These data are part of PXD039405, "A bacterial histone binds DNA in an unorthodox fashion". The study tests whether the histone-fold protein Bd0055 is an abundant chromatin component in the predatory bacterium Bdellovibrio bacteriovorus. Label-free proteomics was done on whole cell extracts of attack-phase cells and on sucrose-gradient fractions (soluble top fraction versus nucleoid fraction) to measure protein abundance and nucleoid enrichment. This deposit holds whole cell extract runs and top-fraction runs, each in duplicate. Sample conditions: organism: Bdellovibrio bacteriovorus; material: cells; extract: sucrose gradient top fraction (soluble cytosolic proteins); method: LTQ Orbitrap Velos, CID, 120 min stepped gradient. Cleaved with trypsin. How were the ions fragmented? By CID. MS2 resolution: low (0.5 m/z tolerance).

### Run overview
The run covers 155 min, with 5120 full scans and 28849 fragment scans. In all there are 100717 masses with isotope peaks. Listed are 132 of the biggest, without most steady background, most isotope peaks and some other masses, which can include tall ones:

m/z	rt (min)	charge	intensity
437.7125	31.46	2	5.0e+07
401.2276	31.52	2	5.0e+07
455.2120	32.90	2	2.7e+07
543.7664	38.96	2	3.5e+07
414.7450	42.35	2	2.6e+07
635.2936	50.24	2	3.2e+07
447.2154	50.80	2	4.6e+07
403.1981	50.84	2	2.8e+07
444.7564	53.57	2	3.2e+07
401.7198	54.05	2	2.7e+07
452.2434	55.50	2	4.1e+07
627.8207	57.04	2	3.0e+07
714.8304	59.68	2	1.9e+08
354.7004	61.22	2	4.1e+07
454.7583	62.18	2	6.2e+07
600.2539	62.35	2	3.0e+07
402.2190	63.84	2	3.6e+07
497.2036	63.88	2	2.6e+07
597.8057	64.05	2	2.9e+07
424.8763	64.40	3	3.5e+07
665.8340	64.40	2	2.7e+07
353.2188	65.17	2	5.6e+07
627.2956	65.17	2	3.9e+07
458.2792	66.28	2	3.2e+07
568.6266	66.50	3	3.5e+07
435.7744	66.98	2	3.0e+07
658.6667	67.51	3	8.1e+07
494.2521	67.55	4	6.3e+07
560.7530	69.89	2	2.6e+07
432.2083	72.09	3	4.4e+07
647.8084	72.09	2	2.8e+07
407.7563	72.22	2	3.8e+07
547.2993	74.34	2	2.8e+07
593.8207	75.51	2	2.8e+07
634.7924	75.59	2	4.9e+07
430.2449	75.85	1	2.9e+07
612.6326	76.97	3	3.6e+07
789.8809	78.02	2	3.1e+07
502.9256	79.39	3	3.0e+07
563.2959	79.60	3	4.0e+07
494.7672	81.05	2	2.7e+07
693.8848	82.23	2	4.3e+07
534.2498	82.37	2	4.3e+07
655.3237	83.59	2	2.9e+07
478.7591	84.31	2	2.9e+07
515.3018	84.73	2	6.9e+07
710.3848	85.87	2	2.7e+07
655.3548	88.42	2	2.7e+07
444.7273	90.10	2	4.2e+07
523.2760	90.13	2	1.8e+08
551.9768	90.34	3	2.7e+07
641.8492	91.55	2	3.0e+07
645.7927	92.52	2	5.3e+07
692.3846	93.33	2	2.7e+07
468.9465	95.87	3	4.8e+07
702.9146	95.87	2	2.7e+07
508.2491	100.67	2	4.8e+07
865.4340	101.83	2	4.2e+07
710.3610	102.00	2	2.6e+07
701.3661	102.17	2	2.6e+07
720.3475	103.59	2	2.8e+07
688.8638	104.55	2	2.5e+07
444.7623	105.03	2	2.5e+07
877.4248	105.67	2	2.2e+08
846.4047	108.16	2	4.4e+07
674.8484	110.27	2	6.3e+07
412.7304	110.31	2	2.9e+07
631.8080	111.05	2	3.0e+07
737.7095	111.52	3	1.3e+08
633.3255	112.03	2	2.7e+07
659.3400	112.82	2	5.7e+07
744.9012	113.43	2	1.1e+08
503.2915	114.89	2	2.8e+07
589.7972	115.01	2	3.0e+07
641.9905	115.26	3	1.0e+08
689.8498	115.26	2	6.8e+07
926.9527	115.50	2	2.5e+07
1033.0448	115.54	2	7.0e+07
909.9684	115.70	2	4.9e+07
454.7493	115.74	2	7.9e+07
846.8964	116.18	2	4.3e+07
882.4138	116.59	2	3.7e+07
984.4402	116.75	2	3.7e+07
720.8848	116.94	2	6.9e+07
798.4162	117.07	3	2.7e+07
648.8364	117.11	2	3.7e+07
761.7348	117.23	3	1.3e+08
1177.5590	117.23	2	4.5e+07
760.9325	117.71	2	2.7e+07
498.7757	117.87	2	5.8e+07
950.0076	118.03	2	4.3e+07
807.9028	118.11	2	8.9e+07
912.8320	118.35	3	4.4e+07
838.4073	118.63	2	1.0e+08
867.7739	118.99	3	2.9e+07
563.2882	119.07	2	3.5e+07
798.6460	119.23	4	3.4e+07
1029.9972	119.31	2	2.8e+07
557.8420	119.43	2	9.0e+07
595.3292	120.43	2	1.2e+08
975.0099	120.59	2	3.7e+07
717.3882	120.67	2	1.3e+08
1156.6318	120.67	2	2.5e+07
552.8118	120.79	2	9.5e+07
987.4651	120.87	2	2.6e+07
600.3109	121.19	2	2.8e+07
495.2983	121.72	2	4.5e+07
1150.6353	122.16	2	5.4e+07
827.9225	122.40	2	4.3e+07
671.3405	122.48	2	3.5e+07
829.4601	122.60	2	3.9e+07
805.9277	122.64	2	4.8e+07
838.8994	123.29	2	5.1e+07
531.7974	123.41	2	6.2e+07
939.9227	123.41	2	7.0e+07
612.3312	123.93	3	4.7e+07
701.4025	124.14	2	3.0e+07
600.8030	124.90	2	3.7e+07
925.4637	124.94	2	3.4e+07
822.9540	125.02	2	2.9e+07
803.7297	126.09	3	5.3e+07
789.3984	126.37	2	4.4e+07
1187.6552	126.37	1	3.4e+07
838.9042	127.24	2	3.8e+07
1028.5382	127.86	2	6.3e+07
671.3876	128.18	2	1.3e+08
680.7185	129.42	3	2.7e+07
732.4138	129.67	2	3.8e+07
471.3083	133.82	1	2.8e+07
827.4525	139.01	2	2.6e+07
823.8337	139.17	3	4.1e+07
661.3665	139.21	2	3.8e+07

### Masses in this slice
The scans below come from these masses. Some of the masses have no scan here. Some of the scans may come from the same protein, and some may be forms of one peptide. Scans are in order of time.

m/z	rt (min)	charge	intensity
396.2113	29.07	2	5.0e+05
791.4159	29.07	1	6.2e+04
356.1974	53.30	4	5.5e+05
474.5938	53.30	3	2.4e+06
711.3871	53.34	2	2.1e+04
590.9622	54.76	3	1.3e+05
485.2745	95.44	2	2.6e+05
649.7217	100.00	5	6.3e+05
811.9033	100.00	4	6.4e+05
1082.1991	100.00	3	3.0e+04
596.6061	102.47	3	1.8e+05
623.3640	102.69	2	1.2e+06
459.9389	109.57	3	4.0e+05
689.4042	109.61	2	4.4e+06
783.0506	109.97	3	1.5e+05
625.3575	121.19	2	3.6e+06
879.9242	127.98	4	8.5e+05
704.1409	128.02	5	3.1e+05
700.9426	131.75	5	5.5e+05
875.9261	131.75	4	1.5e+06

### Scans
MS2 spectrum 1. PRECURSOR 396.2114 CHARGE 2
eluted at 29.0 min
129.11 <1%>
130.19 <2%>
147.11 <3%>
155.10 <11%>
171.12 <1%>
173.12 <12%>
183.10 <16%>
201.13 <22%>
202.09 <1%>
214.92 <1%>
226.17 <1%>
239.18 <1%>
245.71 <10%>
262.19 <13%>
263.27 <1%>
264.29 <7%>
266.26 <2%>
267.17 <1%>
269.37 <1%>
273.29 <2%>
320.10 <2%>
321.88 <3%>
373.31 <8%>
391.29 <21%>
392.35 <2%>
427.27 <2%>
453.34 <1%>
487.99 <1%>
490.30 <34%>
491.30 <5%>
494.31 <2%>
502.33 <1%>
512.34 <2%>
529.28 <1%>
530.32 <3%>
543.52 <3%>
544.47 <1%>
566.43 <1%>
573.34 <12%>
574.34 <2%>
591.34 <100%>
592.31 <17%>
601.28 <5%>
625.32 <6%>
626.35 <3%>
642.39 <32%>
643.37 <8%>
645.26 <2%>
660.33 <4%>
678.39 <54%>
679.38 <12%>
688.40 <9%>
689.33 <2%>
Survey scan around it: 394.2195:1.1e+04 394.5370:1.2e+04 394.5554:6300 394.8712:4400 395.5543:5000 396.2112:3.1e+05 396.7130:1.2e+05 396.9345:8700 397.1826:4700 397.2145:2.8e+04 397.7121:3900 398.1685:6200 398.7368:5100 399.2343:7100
Best match: ISTVEDK
Estimated probability: 99%
Source protein: 2-methylcitrate dehydratase (Bd2500, Q6MKA6)
Peak identities:
147.11,y1
262.19,y2
391.29,y3
490.30,y4
245.71,y4++
591.34,y5
678.39,y6
201.13,b2
530.32,b5
573.34,y5-H2O
660.33,y6-H2O
183.10,b2-H2O
512.34,b5-H2O
173.12,a2
373.31,a4 or y3-H2O
392.35,y3 iso1
491.30,y4 iso1
592.31,y5 iso1
679.38,y6 iso1

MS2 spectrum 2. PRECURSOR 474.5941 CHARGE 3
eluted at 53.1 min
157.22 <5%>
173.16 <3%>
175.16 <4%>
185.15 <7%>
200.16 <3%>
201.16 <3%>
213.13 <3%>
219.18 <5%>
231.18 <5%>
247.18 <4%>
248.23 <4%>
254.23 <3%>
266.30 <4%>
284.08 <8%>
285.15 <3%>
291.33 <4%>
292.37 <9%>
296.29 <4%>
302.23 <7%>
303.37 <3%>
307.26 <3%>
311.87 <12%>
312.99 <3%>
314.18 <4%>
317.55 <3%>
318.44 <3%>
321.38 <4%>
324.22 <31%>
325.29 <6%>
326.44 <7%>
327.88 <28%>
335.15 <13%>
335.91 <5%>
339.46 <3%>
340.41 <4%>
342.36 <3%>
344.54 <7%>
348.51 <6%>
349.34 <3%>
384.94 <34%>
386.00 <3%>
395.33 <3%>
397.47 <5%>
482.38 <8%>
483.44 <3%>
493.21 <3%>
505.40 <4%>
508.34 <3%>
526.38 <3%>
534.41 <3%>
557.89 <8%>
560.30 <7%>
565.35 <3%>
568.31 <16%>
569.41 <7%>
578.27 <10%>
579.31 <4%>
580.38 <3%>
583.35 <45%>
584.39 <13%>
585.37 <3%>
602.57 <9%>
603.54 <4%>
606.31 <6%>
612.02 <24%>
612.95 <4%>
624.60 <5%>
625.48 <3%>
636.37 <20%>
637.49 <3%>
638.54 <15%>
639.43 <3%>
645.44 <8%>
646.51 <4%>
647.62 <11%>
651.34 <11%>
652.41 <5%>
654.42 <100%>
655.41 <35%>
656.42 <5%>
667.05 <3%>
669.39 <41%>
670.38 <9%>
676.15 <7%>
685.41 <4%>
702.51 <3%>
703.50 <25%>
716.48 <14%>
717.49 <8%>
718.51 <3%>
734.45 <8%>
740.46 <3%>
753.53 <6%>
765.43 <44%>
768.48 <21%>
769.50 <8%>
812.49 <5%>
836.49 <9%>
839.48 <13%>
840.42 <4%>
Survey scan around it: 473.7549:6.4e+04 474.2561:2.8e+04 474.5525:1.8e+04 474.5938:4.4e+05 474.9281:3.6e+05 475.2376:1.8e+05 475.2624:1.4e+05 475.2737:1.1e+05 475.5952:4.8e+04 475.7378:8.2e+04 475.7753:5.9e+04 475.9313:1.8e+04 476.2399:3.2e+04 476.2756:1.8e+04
Best match: AQRPDTVALWHK
Estimated probability: 99%
Source protein: 2-methylcitrate dehydratase (Bd2500, Q6MKA6)
Peak identities:
284.08,y2
583.35,y4
292.37,y4++
654.42,y5
327.88,y5++
753.53,y6
324.22,y8+++
612.02,y10++
200.16,b2
568.31,b5
669.39,b6
335.15,b6++
768.48,b7
384.94,b7++
839.48,b8
638.54,b11++
636.37,y5-H2O
836.49,y7-H2O
651.34,b6-H2O
569.41,b5 iso1
584.39,y4 iso1
637.49,y5-H2O iso1
652.41,b6-H2O iso1
655.41,y5 iso1
670.38,b6 iso1
769.50,b7 iso1
840.42,b8 iso1

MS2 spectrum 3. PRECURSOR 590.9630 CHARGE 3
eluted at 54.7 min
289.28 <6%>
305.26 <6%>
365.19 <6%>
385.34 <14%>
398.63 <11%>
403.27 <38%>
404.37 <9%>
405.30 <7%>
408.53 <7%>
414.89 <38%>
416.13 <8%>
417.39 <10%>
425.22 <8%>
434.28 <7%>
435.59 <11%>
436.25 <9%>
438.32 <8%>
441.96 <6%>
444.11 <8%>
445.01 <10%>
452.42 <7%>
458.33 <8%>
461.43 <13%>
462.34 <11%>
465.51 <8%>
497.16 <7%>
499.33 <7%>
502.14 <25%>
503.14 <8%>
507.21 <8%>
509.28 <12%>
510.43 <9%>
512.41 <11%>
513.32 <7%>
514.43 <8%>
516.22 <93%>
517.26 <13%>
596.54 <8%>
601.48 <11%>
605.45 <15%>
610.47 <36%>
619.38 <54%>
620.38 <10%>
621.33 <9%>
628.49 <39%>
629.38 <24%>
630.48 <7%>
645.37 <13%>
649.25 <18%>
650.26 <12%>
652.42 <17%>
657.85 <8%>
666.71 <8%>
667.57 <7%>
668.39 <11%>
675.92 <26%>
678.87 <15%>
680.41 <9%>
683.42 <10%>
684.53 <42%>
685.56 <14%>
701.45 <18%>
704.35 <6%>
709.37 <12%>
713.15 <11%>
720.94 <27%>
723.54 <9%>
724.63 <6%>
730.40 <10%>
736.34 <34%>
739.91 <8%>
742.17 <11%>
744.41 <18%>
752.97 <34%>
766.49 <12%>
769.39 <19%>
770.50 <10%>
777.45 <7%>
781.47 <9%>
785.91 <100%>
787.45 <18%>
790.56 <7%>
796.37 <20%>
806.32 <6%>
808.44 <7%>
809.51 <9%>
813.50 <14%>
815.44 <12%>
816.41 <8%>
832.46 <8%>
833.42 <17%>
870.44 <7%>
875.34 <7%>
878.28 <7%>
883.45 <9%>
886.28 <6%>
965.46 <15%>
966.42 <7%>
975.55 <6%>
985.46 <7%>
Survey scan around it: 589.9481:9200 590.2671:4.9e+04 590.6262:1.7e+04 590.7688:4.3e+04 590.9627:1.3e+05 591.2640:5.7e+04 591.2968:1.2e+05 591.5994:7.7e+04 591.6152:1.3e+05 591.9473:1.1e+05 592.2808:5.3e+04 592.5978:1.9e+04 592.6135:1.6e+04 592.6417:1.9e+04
Best match: LGHNSTADSTGTLINGGR
Estimated probability: 99%
Source protein: CUB domain-containing protein (Bd1247, Q6MNK4)
Peak identities:
289.28,y3
403.27,y4
516.22,y5
629.38,y6
730.40,y7
787.45,y8
445.01,y9++
975.55,y10
509.28,b5
796.37,b8
883.45,b9
628.49,b13++
742.17,b15++
769.39,y8-H2O
619.38,b13-H2O++
404.37,y4 iso1
517.26,y5 iso1
630.48,y6 iso1

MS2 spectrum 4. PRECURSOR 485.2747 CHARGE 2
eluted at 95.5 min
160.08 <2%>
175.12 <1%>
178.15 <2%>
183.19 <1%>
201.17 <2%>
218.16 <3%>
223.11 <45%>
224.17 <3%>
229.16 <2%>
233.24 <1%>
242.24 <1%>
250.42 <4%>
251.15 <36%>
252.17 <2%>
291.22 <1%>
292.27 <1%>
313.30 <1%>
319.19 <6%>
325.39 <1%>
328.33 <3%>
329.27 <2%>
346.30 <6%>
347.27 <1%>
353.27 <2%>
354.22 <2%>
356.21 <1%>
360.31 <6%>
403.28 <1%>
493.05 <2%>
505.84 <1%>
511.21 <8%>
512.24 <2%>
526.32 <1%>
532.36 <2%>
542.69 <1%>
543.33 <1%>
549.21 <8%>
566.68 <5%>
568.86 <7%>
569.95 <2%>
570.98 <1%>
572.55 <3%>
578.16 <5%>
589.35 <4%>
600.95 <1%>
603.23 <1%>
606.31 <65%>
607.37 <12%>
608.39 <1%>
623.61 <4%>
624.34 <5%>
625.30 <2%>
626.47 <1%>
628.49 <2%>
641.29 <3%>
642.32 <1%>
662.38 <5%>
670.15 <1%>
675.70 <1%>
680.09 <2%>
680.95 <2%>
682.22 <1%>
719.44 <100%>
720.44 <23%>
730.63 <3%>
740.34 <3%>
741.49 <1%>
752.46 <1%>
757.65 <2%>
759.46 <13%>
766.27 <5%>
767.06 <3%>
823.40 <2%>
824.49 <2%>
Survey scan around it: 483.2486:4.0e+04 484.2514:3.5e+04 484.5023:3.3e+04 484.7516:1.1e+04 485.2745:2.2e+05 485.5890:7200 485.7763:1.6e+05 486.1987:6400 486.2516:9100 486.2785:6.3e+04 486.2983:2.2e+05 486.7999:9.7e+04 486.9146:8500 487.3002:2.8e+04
Best match: SYLFLQAK
Estimated probability: 99%
Source protein: CUB domain-containing protein (Bd1247, Q6MNK4)
Peak identities:
218.16,y2
606.31,y5
719.44,y6
360.31,y6++
251.15,b2
511.21,b4
624.34,b5
823.40,b7
589.35,y5-NH3
223.11,a2
512.24,b4 iso1
607.37,y5 iso1
625.30,b5 iso1
720.44,y6 iso1

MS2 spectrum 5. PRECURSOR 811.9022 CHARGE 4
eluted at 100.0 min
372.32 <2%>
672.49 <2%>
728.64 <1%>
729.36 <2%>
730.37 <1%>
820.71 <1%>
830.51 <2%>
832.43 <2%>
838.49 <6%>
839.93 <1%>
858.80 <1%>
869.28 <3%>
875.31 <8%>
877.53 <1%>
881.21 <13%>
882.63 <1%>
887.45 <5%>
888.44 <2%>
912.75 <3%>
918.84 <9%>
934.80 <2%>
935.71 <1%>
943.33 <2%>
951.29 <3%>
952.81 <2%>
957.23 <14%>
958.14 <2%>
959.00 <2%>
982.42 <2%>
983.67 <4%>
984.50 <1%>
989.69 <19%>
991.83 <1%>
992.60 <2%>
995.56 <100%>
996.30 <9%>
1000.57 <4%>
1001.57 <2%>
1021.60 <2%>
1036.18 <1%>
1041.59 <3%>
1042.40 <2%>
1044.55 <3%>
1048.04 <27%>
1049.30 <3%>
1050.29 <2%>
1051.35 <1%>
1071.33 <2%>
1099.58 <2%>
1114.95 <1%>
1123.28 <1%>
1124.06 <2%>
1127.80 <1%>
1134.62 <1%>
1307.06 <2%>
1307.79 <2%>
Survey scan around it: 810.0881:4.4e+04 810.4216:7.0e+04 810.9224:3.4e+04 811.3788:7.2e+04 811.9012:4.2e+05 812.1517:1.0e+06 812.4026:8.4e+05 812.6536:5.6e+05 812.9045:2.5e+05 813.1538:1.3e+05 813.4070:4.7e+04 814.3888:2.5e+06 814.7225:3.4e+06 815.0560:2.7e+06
Best match: NFDDIQSIVIHTSHHTHYVIGTGANDPQK
Estimated probability: 99%
Source protein: 2-methylcitrate dehydratase (Bd2500, Q6MKA6)
Peak identities:
672.49,y6
729.36,y7
830.51,y8
887.45,y9
1000.57,y10
881.21,y24+++
918.84,y25+++
957.23,y26+++
995.56,y27+++
1044.55,y28+++
1041.59,y19-H2O++
730.37,y7 iso1
888.44,y9 iso1
1001.57,y10 iso1

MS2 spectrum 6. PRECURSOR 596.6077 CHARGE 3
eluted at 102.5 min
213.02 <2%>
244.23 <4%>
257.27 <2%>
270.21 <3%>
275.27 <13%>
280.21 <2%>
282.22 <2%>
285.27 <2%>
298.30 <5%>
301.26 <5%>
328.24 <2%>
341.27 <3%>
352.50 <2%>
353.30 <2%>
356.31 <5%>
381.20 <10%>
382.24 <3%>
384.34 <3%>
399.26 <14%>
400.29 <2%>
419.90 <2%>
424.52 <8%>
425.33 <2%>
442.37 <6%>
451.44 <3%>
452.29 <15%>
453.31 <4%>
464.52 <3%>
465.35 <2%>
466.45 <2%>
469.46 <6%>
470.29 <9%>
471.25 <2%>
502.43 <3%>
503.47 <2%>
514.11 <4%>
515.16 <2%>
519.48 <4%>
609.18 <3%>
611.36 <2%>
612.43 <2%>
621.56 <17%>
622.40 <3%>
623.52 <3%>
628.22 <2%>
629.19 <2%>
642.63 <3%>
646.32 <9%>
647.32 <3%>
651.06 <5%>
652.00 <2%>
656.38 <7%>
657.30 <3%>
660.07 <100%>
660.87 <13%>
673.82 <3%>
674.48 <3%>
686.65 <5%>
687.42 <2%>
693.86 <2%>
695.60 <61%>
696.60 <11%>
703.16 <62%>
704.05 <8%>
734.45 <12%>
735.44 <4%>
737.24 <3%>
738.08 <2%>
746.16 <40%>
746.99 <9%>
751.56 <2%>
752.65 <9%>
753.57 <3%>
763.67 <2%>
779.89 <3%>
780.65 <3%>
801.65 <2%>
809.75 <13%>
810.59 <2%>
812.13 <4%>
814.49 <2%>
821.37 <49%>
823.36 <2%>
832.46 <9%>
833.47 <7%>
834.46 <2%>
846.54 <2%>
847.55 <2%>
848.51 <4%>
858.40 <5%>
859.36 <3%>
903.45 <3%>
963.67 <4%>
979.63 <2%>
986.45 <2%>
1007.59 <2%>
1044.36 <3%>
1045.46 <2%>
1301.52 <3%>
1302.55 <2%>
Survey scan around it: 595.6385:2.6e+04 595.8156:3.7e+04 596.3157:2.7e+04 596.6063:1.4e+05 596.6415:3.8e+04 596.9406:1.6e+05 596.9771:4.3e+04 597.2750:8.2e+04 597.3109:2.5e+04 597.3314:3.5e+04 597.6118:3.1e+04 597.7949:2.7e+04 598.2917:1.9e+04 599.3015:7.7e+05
Best match: [Gln->pyro-Glu]-QWTAWYHETDPDKK
Estimated probability: 99%
Source protein: 2-methylcitrate dehydratase (Bd2500, Q6MKA6)
Peak identities:
275.27,y2
244.23,y4++
832.46,y7
660.07,y10++
695.60,y11++
746.16,y12++
298.30,b2
399.26,b3
470.29,b4
656.38,b5
1301.52,b10
821.37,b13++
257.27,y2-H2O
280.21,b2-H2O
381.20,b3-H2O
452.29,b4-H2O
270.21,a2
400.29,b3 iso1
471.25,b4 iso1
657.30,b5 iso1
1302.55,b10 iso1

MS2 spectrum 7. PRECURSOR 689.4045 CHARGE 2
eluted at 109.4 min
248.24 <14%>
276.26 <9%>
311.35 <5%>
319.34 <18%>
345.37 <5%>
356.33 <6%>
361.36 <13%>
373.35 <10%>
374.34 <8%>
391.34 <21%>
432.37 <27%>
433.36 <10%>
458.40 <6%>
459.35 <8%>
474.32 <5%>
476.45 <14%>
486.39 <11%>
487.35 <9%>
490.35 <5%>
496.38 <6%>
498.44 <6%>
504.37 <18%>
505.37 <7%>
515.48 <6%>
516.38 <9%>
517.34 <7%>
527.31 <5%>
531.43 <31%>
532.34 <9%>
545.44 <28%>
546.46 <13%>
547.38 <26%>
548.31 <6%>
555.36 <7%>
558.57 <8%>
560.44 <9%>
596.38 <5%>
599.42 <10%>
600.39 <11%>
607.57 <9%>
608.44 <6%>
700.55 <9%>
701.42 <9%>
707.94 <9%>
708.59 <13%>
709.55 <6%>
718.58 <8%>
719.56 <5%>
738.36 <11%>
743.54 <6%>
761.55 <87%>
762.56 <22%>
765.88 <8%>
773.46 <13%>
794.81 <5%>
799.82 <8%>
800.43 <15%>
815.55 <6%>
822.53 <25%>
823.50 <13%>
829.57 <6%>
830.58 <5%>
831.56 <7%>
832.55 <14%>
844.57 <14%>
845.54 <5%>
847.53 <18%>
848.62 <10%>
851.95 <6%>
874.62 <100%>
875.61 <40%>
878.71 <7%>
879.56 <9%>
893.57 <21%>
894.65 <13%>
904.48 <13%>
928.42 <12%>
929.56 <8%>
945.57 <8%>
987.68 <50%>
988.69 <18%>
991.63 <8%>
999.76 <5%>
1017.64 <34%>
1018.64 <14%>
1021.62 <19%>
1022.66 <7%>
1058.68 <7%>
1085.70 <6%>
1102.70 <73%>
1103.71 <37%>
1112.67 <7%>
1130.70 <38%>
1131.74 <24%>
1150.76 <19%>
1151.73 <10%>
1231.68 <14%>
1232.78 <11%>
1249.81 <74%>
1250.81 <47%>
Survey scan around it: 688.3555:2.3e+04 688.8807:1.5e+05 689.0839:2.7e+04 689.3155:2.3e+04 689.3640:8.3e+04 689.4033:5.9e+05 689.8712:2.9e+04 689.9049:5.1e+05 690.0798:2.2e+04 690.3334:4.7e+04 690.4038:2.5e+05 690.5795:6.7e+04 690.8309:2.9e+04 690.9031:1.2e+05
Best match: KFDILTEGIITK
Estimated probability: 99%
Source protein: 2-methylcitrate dehydratase (Bd2500, Q6MKA6)
Peak identities:
361.36,y3
474.32,y4
531.43,y5
761.55,y7
874.62,y8
987.68,y9
1102.70,y10
1249.81,y11
276.26,b2
391.34,b3
504.37,b4
718.58,b6
847.53,b7
904.48,b8
1017.64,b9
1130.70,b10
1231.68,b11
743.54,y7-H2O
1085.70,y10-NH3
373.35,b3-H2O
486.39,b4-H2O
599.42,b5-H2O
600.39,b5-NH3
700.55,b6-H2O
829.57,b7-H2O
999.76,b9-H2O
1112.67,b10-H2O
476.45,a4
248.24,y2 or a2
505.37,b4 iso1
532.34,y5 iso1
762.56,y7 iso1
848.62,b7 iso1
875.61,y8 iso1
988.69,y9 iso1
1018.64,b9 iso1
1103.71,y10 iso1
1131.74,b10 iso1
1250.81,y11 iso1

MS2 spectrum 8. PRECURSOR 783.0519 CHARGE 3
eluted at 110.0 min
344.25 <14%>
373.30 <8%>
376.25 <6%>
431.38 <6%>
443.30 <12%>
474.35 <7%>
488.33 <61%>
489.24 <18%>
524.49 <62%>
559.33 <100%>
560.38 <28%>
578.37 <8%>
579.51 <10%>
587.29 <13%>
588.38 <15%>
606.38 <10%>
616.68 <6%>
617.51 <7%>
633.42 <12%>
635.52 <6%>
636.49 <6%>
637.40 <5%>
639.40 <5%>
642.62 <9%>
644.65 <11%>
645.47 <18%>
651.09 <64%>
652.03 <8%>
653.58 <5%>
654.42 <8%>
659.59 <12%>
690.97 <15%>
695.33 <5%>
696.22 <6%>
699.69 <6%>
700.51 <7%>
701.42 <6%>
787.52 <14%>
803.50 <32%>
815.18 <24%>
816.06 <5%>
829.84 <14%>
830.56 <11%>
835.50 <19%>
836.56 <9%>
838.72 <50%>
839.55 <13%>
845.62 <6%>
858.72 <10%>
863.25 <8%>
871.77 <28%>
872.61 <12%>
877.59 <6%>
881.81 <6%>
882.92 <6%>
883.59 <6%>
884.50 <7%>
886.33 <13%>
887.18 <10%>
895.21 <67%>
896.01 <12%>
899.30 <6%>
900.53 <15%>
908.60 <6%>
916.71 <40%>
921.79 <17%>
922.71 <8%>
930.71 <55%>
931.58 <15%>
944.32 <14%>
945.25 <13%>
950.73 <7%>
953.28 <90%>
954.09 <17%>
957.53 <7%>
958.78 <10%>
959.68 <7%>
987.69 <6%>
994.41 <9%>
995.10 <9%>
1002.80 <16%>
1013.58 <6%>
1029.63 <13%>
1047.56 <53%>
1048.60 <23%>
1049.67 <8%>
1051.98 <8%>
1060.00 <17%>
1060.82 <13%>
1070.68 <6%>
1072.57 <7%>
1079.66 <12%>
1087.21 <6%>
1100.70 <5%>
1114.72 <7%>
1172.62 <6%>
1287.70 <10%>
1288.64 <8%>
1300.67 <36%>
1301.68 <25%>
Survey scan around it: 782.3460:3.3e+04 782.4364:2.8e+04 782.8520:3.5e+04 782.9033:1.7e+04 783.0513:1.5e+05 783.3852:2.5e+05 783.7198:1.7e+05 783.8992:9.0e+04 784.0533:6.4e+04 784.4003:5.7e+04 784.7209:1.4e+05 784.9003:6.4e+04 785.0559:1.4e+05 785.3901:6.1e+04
Best match: DLDVYITHTNQPDYIAGANAR
Estimated probability: 99%
Source protein: CUB domain-containing protein (Bd1247, Q6MNK4)
Peak identities:
431.38,y4
488.33,y5
559.33,y6
835.50,y8
1047.56,y10
524.49,y10++
645.47,y12++
815.18,y15++
871.77,y16++
953.28,y17++
1002.80,y18++
1060.00,y19++
344.25,b3
443.30,b4
606.38,b5
957.53,b8
1172.62,b10
1300.67,b11
651.09,b11++
838.72,b14++
895.21,b15++
930.71,b16++
1087.21,b20++
654.42,y7-H2O
579.51,y11-H2O++
588.38,y11++ or b5-H2O
489.24,y5 iso1
560.38,y6 iso1
836.56,y8 iso1
1048.60,y10 iso1
1301.68,b11 iso1

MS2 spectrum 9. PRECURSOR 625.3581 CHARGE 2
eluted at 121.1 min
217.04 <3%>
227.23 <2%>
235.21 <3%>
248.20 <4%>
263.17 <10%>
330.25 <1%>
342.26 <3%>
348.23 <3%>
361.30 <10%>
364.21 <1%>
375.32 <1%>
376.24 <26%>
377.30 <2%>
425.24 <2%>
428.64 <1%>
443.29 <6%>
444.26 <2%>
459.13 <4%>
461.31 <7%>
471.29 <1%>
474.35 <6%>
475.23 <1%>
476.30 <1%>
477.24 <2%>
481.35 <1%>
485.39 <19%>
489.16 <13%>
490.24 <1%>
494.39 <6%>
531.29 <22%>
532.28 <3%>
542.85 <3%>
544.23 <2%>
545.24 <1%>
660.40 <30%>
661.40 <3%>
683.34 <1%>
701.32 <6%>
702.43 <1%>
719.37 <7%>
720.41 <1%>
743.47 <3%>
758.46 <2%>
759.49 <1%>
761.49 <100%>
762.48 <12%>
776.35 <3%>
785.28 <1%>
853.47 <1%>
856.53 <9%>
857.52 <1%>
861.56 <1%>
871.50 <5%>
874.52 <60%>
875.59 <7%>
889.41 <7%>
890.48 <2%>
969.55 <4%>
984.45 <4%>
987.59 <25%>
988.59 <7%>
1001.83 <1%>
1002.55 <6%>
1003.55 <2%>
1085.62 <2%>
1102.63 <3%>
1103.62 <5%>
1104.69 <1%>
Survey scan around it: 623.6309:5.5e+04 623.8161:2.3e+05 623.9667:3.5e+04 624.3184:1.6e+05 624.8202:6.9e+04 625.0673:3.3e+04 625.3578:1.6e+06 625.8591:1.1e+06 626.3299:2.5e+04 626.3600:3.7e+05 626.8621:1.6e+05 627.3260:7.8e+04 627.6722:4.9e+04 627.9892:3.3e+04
Compared with scan 7, this peptide measures about 128.09 Da lighter. The peaks in common include scan 7's y3, y4, y5, y7, y8, y9 and y10. Shifted by that mass: that scan's b3 to 263.17 (b2 here), b4 to 376.24 (b3 here), b7 to 719.37 (b6 here), b8 to 776.35 (b7 here), b9 to 889.41 (b8 here).
Best match: FDILTEGIITK
Estimated probability: 99%
Source protein: 2-methylcitrate dehydratase (Bd2500, Q6MKA6)
Peak identities:
248.20,y2
361.30,y3
474.35,y4
531.29,y5
660.40,y6
761.49,y7
874.52,y8
987.59,y9
494.39,y9++
1102.63,y10
263.17,b2
376.24,b3
489.16,b4
719.37,b6
776.35,b7
889.41,b8
1002.55,b9
1103.62,b10
743.47,y7-H2O
856.53,y8-H2O
969.55,y9-H2O
485.39,y9-H2O++
542.85,y10-H2O++
701.32,b6-H2O
871.50,b8-H2O
984.45,b9-H2O
235.21,a2
348.23,a3
461.31,a4
377.30,b3 iso1
475.23,y4 iso1
490.24,b4 iso1
532.28,y5 iso1
661.40,y6 iso1
702.43,b6-H2O iso1
720.41,b6 iso1
762.48,y7 iso1
875.59,y8 iso1
890.48,b8 iso1
988.59,y9 iso1
1003.55,b9 iso1
1104.69,b10 iso1

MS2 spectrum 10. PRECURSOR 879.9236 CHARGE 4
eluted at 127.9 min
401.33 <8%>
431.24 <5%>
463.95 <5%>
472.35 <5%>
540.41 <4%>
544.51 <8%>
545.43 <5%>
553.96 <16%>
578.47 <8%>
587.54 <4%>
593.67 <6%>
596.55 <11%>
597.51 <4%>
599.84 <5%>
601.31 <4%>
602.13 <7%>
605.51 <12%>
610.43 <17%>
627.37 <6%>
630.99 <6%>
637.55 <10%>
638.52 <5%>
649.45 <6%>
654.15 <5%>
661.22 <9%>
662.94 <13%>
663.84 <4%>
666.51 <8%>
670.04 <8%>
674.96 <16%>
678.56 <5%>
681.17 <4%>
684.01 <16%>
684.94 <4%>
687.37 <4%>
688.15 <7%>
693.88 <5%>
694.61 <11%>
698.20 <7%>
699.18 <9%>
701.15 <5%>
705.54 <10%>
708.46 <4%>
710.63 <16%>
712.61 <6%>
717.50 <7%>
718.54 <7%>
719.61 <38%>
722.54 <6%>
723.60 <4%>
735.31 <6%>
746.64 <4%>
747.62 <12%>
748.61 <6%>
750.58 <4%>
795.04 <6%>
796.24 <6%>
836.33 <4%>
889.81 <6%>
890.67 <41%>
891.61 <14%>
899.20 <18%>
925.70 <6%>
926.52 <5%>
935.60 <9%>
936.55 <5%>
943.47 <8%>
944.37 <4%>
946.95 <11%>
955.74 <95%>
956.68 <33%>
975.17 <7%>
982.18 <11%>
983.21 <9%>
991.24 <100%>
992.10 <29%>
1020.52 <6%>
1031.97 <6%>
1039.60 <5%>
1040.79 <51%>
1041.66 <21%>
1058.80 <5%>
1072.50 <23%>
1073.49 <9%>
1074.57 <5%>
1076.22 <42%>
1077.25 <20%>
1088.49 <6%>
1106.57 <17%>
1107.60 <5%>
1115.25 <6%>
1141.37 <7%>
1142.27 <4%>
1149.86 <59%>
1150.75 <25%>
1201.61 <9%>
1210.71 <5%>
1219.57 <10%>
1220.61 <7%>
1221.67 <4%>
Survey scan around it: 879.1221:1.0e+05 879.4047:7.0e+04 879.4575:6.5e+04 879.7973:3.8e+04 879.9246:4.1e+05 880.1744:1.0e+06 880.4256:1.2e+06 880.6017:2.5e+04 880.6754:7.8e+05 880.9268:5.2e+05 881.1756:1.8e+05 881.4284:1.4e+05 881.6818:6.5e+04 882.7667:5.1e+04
Best match: ETLDHSIM[Oxidation]YIFAVALQDGTWHHVNSYAPER
Estimated probability: 99%
Source protein: 2-methylcitrate dehydratase (Bd2500, Q6MKA6)
Peak identities:
401.33,y3
722.54,y6
836.33,y7
935.60,y8
1072.50,y9
605.51,y10++
899.20,y15++
955.74,y16++
637.55,y16+++
991.24,y17++
661.22,y17+++
1040.79,y18++
1076.22,y19++
1149.86,y20++
943.47,b8
1106.57,b9
553.96,b9++
1219.57,b10
610.43,b10++
684.01,b11++
719.61,b12++
1201.61,b10-H2O
936.55,y8 iso1
944.37,b8 iso1
1073.49,y9 iso1
1107.60,b9 iso1
1220.61,b10 iso1

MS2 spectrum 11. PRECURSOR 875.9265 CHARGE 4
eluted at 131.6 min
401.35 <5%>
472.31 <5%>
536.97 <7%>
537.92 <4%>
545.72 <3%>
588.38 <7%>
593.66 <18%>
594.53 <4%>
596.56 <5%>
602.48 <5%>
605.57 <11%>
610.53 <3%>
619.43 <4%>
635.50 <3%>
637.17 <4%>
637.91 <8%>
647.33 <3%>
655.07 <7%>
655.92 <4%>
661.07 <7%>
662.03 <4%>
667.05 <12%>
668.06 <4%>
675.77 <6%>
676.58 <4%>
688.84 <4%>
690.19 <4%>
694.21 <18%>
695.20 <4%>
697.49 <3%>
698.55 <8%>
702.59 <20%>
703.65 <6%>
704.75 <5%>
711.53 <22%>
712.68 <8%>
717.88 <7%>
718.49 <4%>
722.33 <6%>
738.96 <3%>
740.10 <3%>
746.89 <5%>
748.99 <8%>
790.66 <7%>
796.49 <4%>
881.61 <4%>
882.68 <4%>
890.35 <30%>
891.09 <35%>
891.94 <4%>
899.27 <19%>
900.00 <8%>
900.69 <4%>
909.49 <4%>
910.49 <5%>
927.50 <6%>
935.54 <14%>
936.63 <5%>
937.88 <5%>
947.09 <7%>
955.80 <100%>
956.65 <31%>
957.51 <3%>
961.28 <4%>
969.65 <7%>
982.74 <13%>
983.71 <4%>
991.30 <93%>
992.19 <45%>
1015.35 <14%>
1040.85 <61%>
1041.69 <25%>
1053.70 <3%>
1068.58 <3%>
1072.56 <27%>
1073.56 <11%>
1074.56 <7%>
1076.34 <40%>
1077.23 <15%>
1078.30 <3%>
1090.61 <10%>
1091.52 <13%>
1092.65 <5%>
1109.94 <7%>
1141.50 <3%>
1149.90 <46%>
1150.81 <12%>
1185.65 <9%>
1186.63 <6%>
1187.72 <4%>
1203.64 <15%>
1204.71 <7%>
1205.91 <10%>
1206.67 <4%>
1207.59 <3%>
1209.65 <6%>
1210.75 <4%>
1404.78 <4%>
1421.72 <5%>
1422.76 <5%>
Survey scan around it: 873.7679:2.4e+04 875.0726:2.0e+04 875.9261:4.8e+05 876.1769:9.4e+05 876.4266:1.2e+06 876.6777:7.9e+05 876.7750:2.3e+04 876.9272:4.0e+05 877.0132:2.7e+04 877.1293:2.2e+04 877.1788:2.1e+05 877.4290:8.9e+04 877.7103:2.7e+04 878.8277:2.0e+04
Relative to scan 10, this peptide measures about 15.99 Da lighter. Shared peaks include that scan's y9, y10++, y15++, y16++, y17++, y18++, y19++ and y20++. Shifted by that mass, divided by the ion's charge: that scan's b8 to 927.50, b9 to 1090.61, b10 to 1203.64, b12++ to 711.53.
Best match: ETLDHSIMYIFAVALQDGTWHHVNSYAPER
Estimated probability: 99%
Source protein: 2-methylcitrate dehydratase (Bd2500, Q6MKA6)
Peak identities:
401.35,y3
472.31,y4
635.50,y5
722.33,y6
935.54,y8
1072.56,y9
1209.65,y10
605.57,y10++
748.99,y12++
899.27,y15++
955.80,y16++
991.30,y17++
1040.85,y18++
694.21,y18+++
1076.34,y19++
1149.90,y20++
927.50,b8
1090.61,b9
1203.64,b10
1421.72,b12
711.53,b12++
909.49,b8-H2O
1185.65,b10-H2O
1205.91,y21++ or b21-H2O++
936.63,y8 iso1
1073.56,y9 iso1
1186.63,b10-H2O iso1
1204.71,b10 iso1
1210.75,y10 iso1
1422.76,b12 iso1

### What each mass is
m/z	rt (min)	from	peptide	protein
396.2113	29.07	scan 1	ISTVEDK	2-methylcitrate dehydratase (Q6MKA6)
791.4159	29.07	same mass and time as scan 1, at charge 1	ISTVEDK	2-methylcitrate dehydratase (Q6MKA6)
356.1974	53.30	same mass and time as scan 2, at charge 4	AQRPDTVALWHK	2-methylcitrate dehydratase (Q6MKA6)
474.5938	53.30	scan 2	AQRPDTVALWHK	2-methylcitrate dehydratase (Q6MKA6)
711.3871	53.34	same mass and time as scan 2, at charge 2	AQRPDTVALWHK	2-methylcitrate dehydratase (Q6MKA6)
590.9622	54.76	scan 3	LGHNSTADSTGTLINGGR	CUB domain-containing protein (Q6MNK4)
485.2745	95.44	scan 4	SYLFLQAK	CUB domain-containing protein (Q6MNK4)
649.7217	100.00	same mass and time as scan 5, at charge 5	NFDDIQSIVIHTSHHTHYVIGTGANDPQK	2-methylcitrate dehydratase (Q6MKA6)
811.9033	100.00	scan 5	NFDDIQSIVIHTSHHTHYVIGTGANDPQK	2-methylcitrate dehydratase (Q6MKA6)
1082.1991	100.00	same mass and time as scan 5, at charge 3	NFDDIQSIVIHTSHHTHYVIGTGANDPQK	2-methylcitrate dehydratase (Q6MKA6)
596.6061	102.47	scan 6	[Gln->pyro-Glu]-QWTAWYHETDPDKK	2-methylcitrate dehydratase (Q6MKA6)
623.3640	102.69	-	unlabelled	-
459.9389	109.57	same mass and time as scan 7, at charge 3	KFDILTEGIITK	2-methylcitrate dehydratase (Q6MKA6)
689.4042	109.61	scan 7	KFDILTEGIITK	2-methylcitrate dehydratase (Q6MKA6)
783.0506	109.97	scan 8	DLDVYITHTNQPDYIAGANAR	CUB domain-containing protein (Q6MNK4)
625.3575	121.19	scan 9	FDILTEGIITK	2-methylcitrate dehydratase (Q6MKA6)
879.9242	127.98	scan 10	ETLDHSIM[Oxidation]YIFAVALQDGTWHHVNSYAPER	2-methylcitrate dehydratase (Q6MKA6)
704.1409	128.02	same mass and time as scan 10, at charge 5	ETLDHSIM[Oxidation]YIFAVALQDGTWHHVNSYAPER	2-methylcitrate dehydratase (Q6MKA6)
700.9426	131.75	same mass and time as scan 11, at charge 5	ETLDHSIMYIFAVALQDGTWHHVNSYAPER	2-methylcitrate dehydratase (Q6MKA6)
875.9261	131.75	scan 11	ETLDHSIMYIFAVALQDGTWHHVNSYAPER	2-methylcitrate dehydratase (Q6MKA6)

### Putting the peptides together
- Scans 1, 2, 5, 6, 7, 9, 10 and 11: 7 peptides of 2-methylcitrate dehydratase (Bd2500, Q6MKA6). These scans cover residues 308-336, 344-406 and 447-458 of its 502 residues.
- Scans 3, 4 and 8: 3 peptides of CUB domain-containing protein (Bd1247, Q6MNK4). These scans cover residues 199-206, 879-899 and 1450-1467 of its 1595 residues.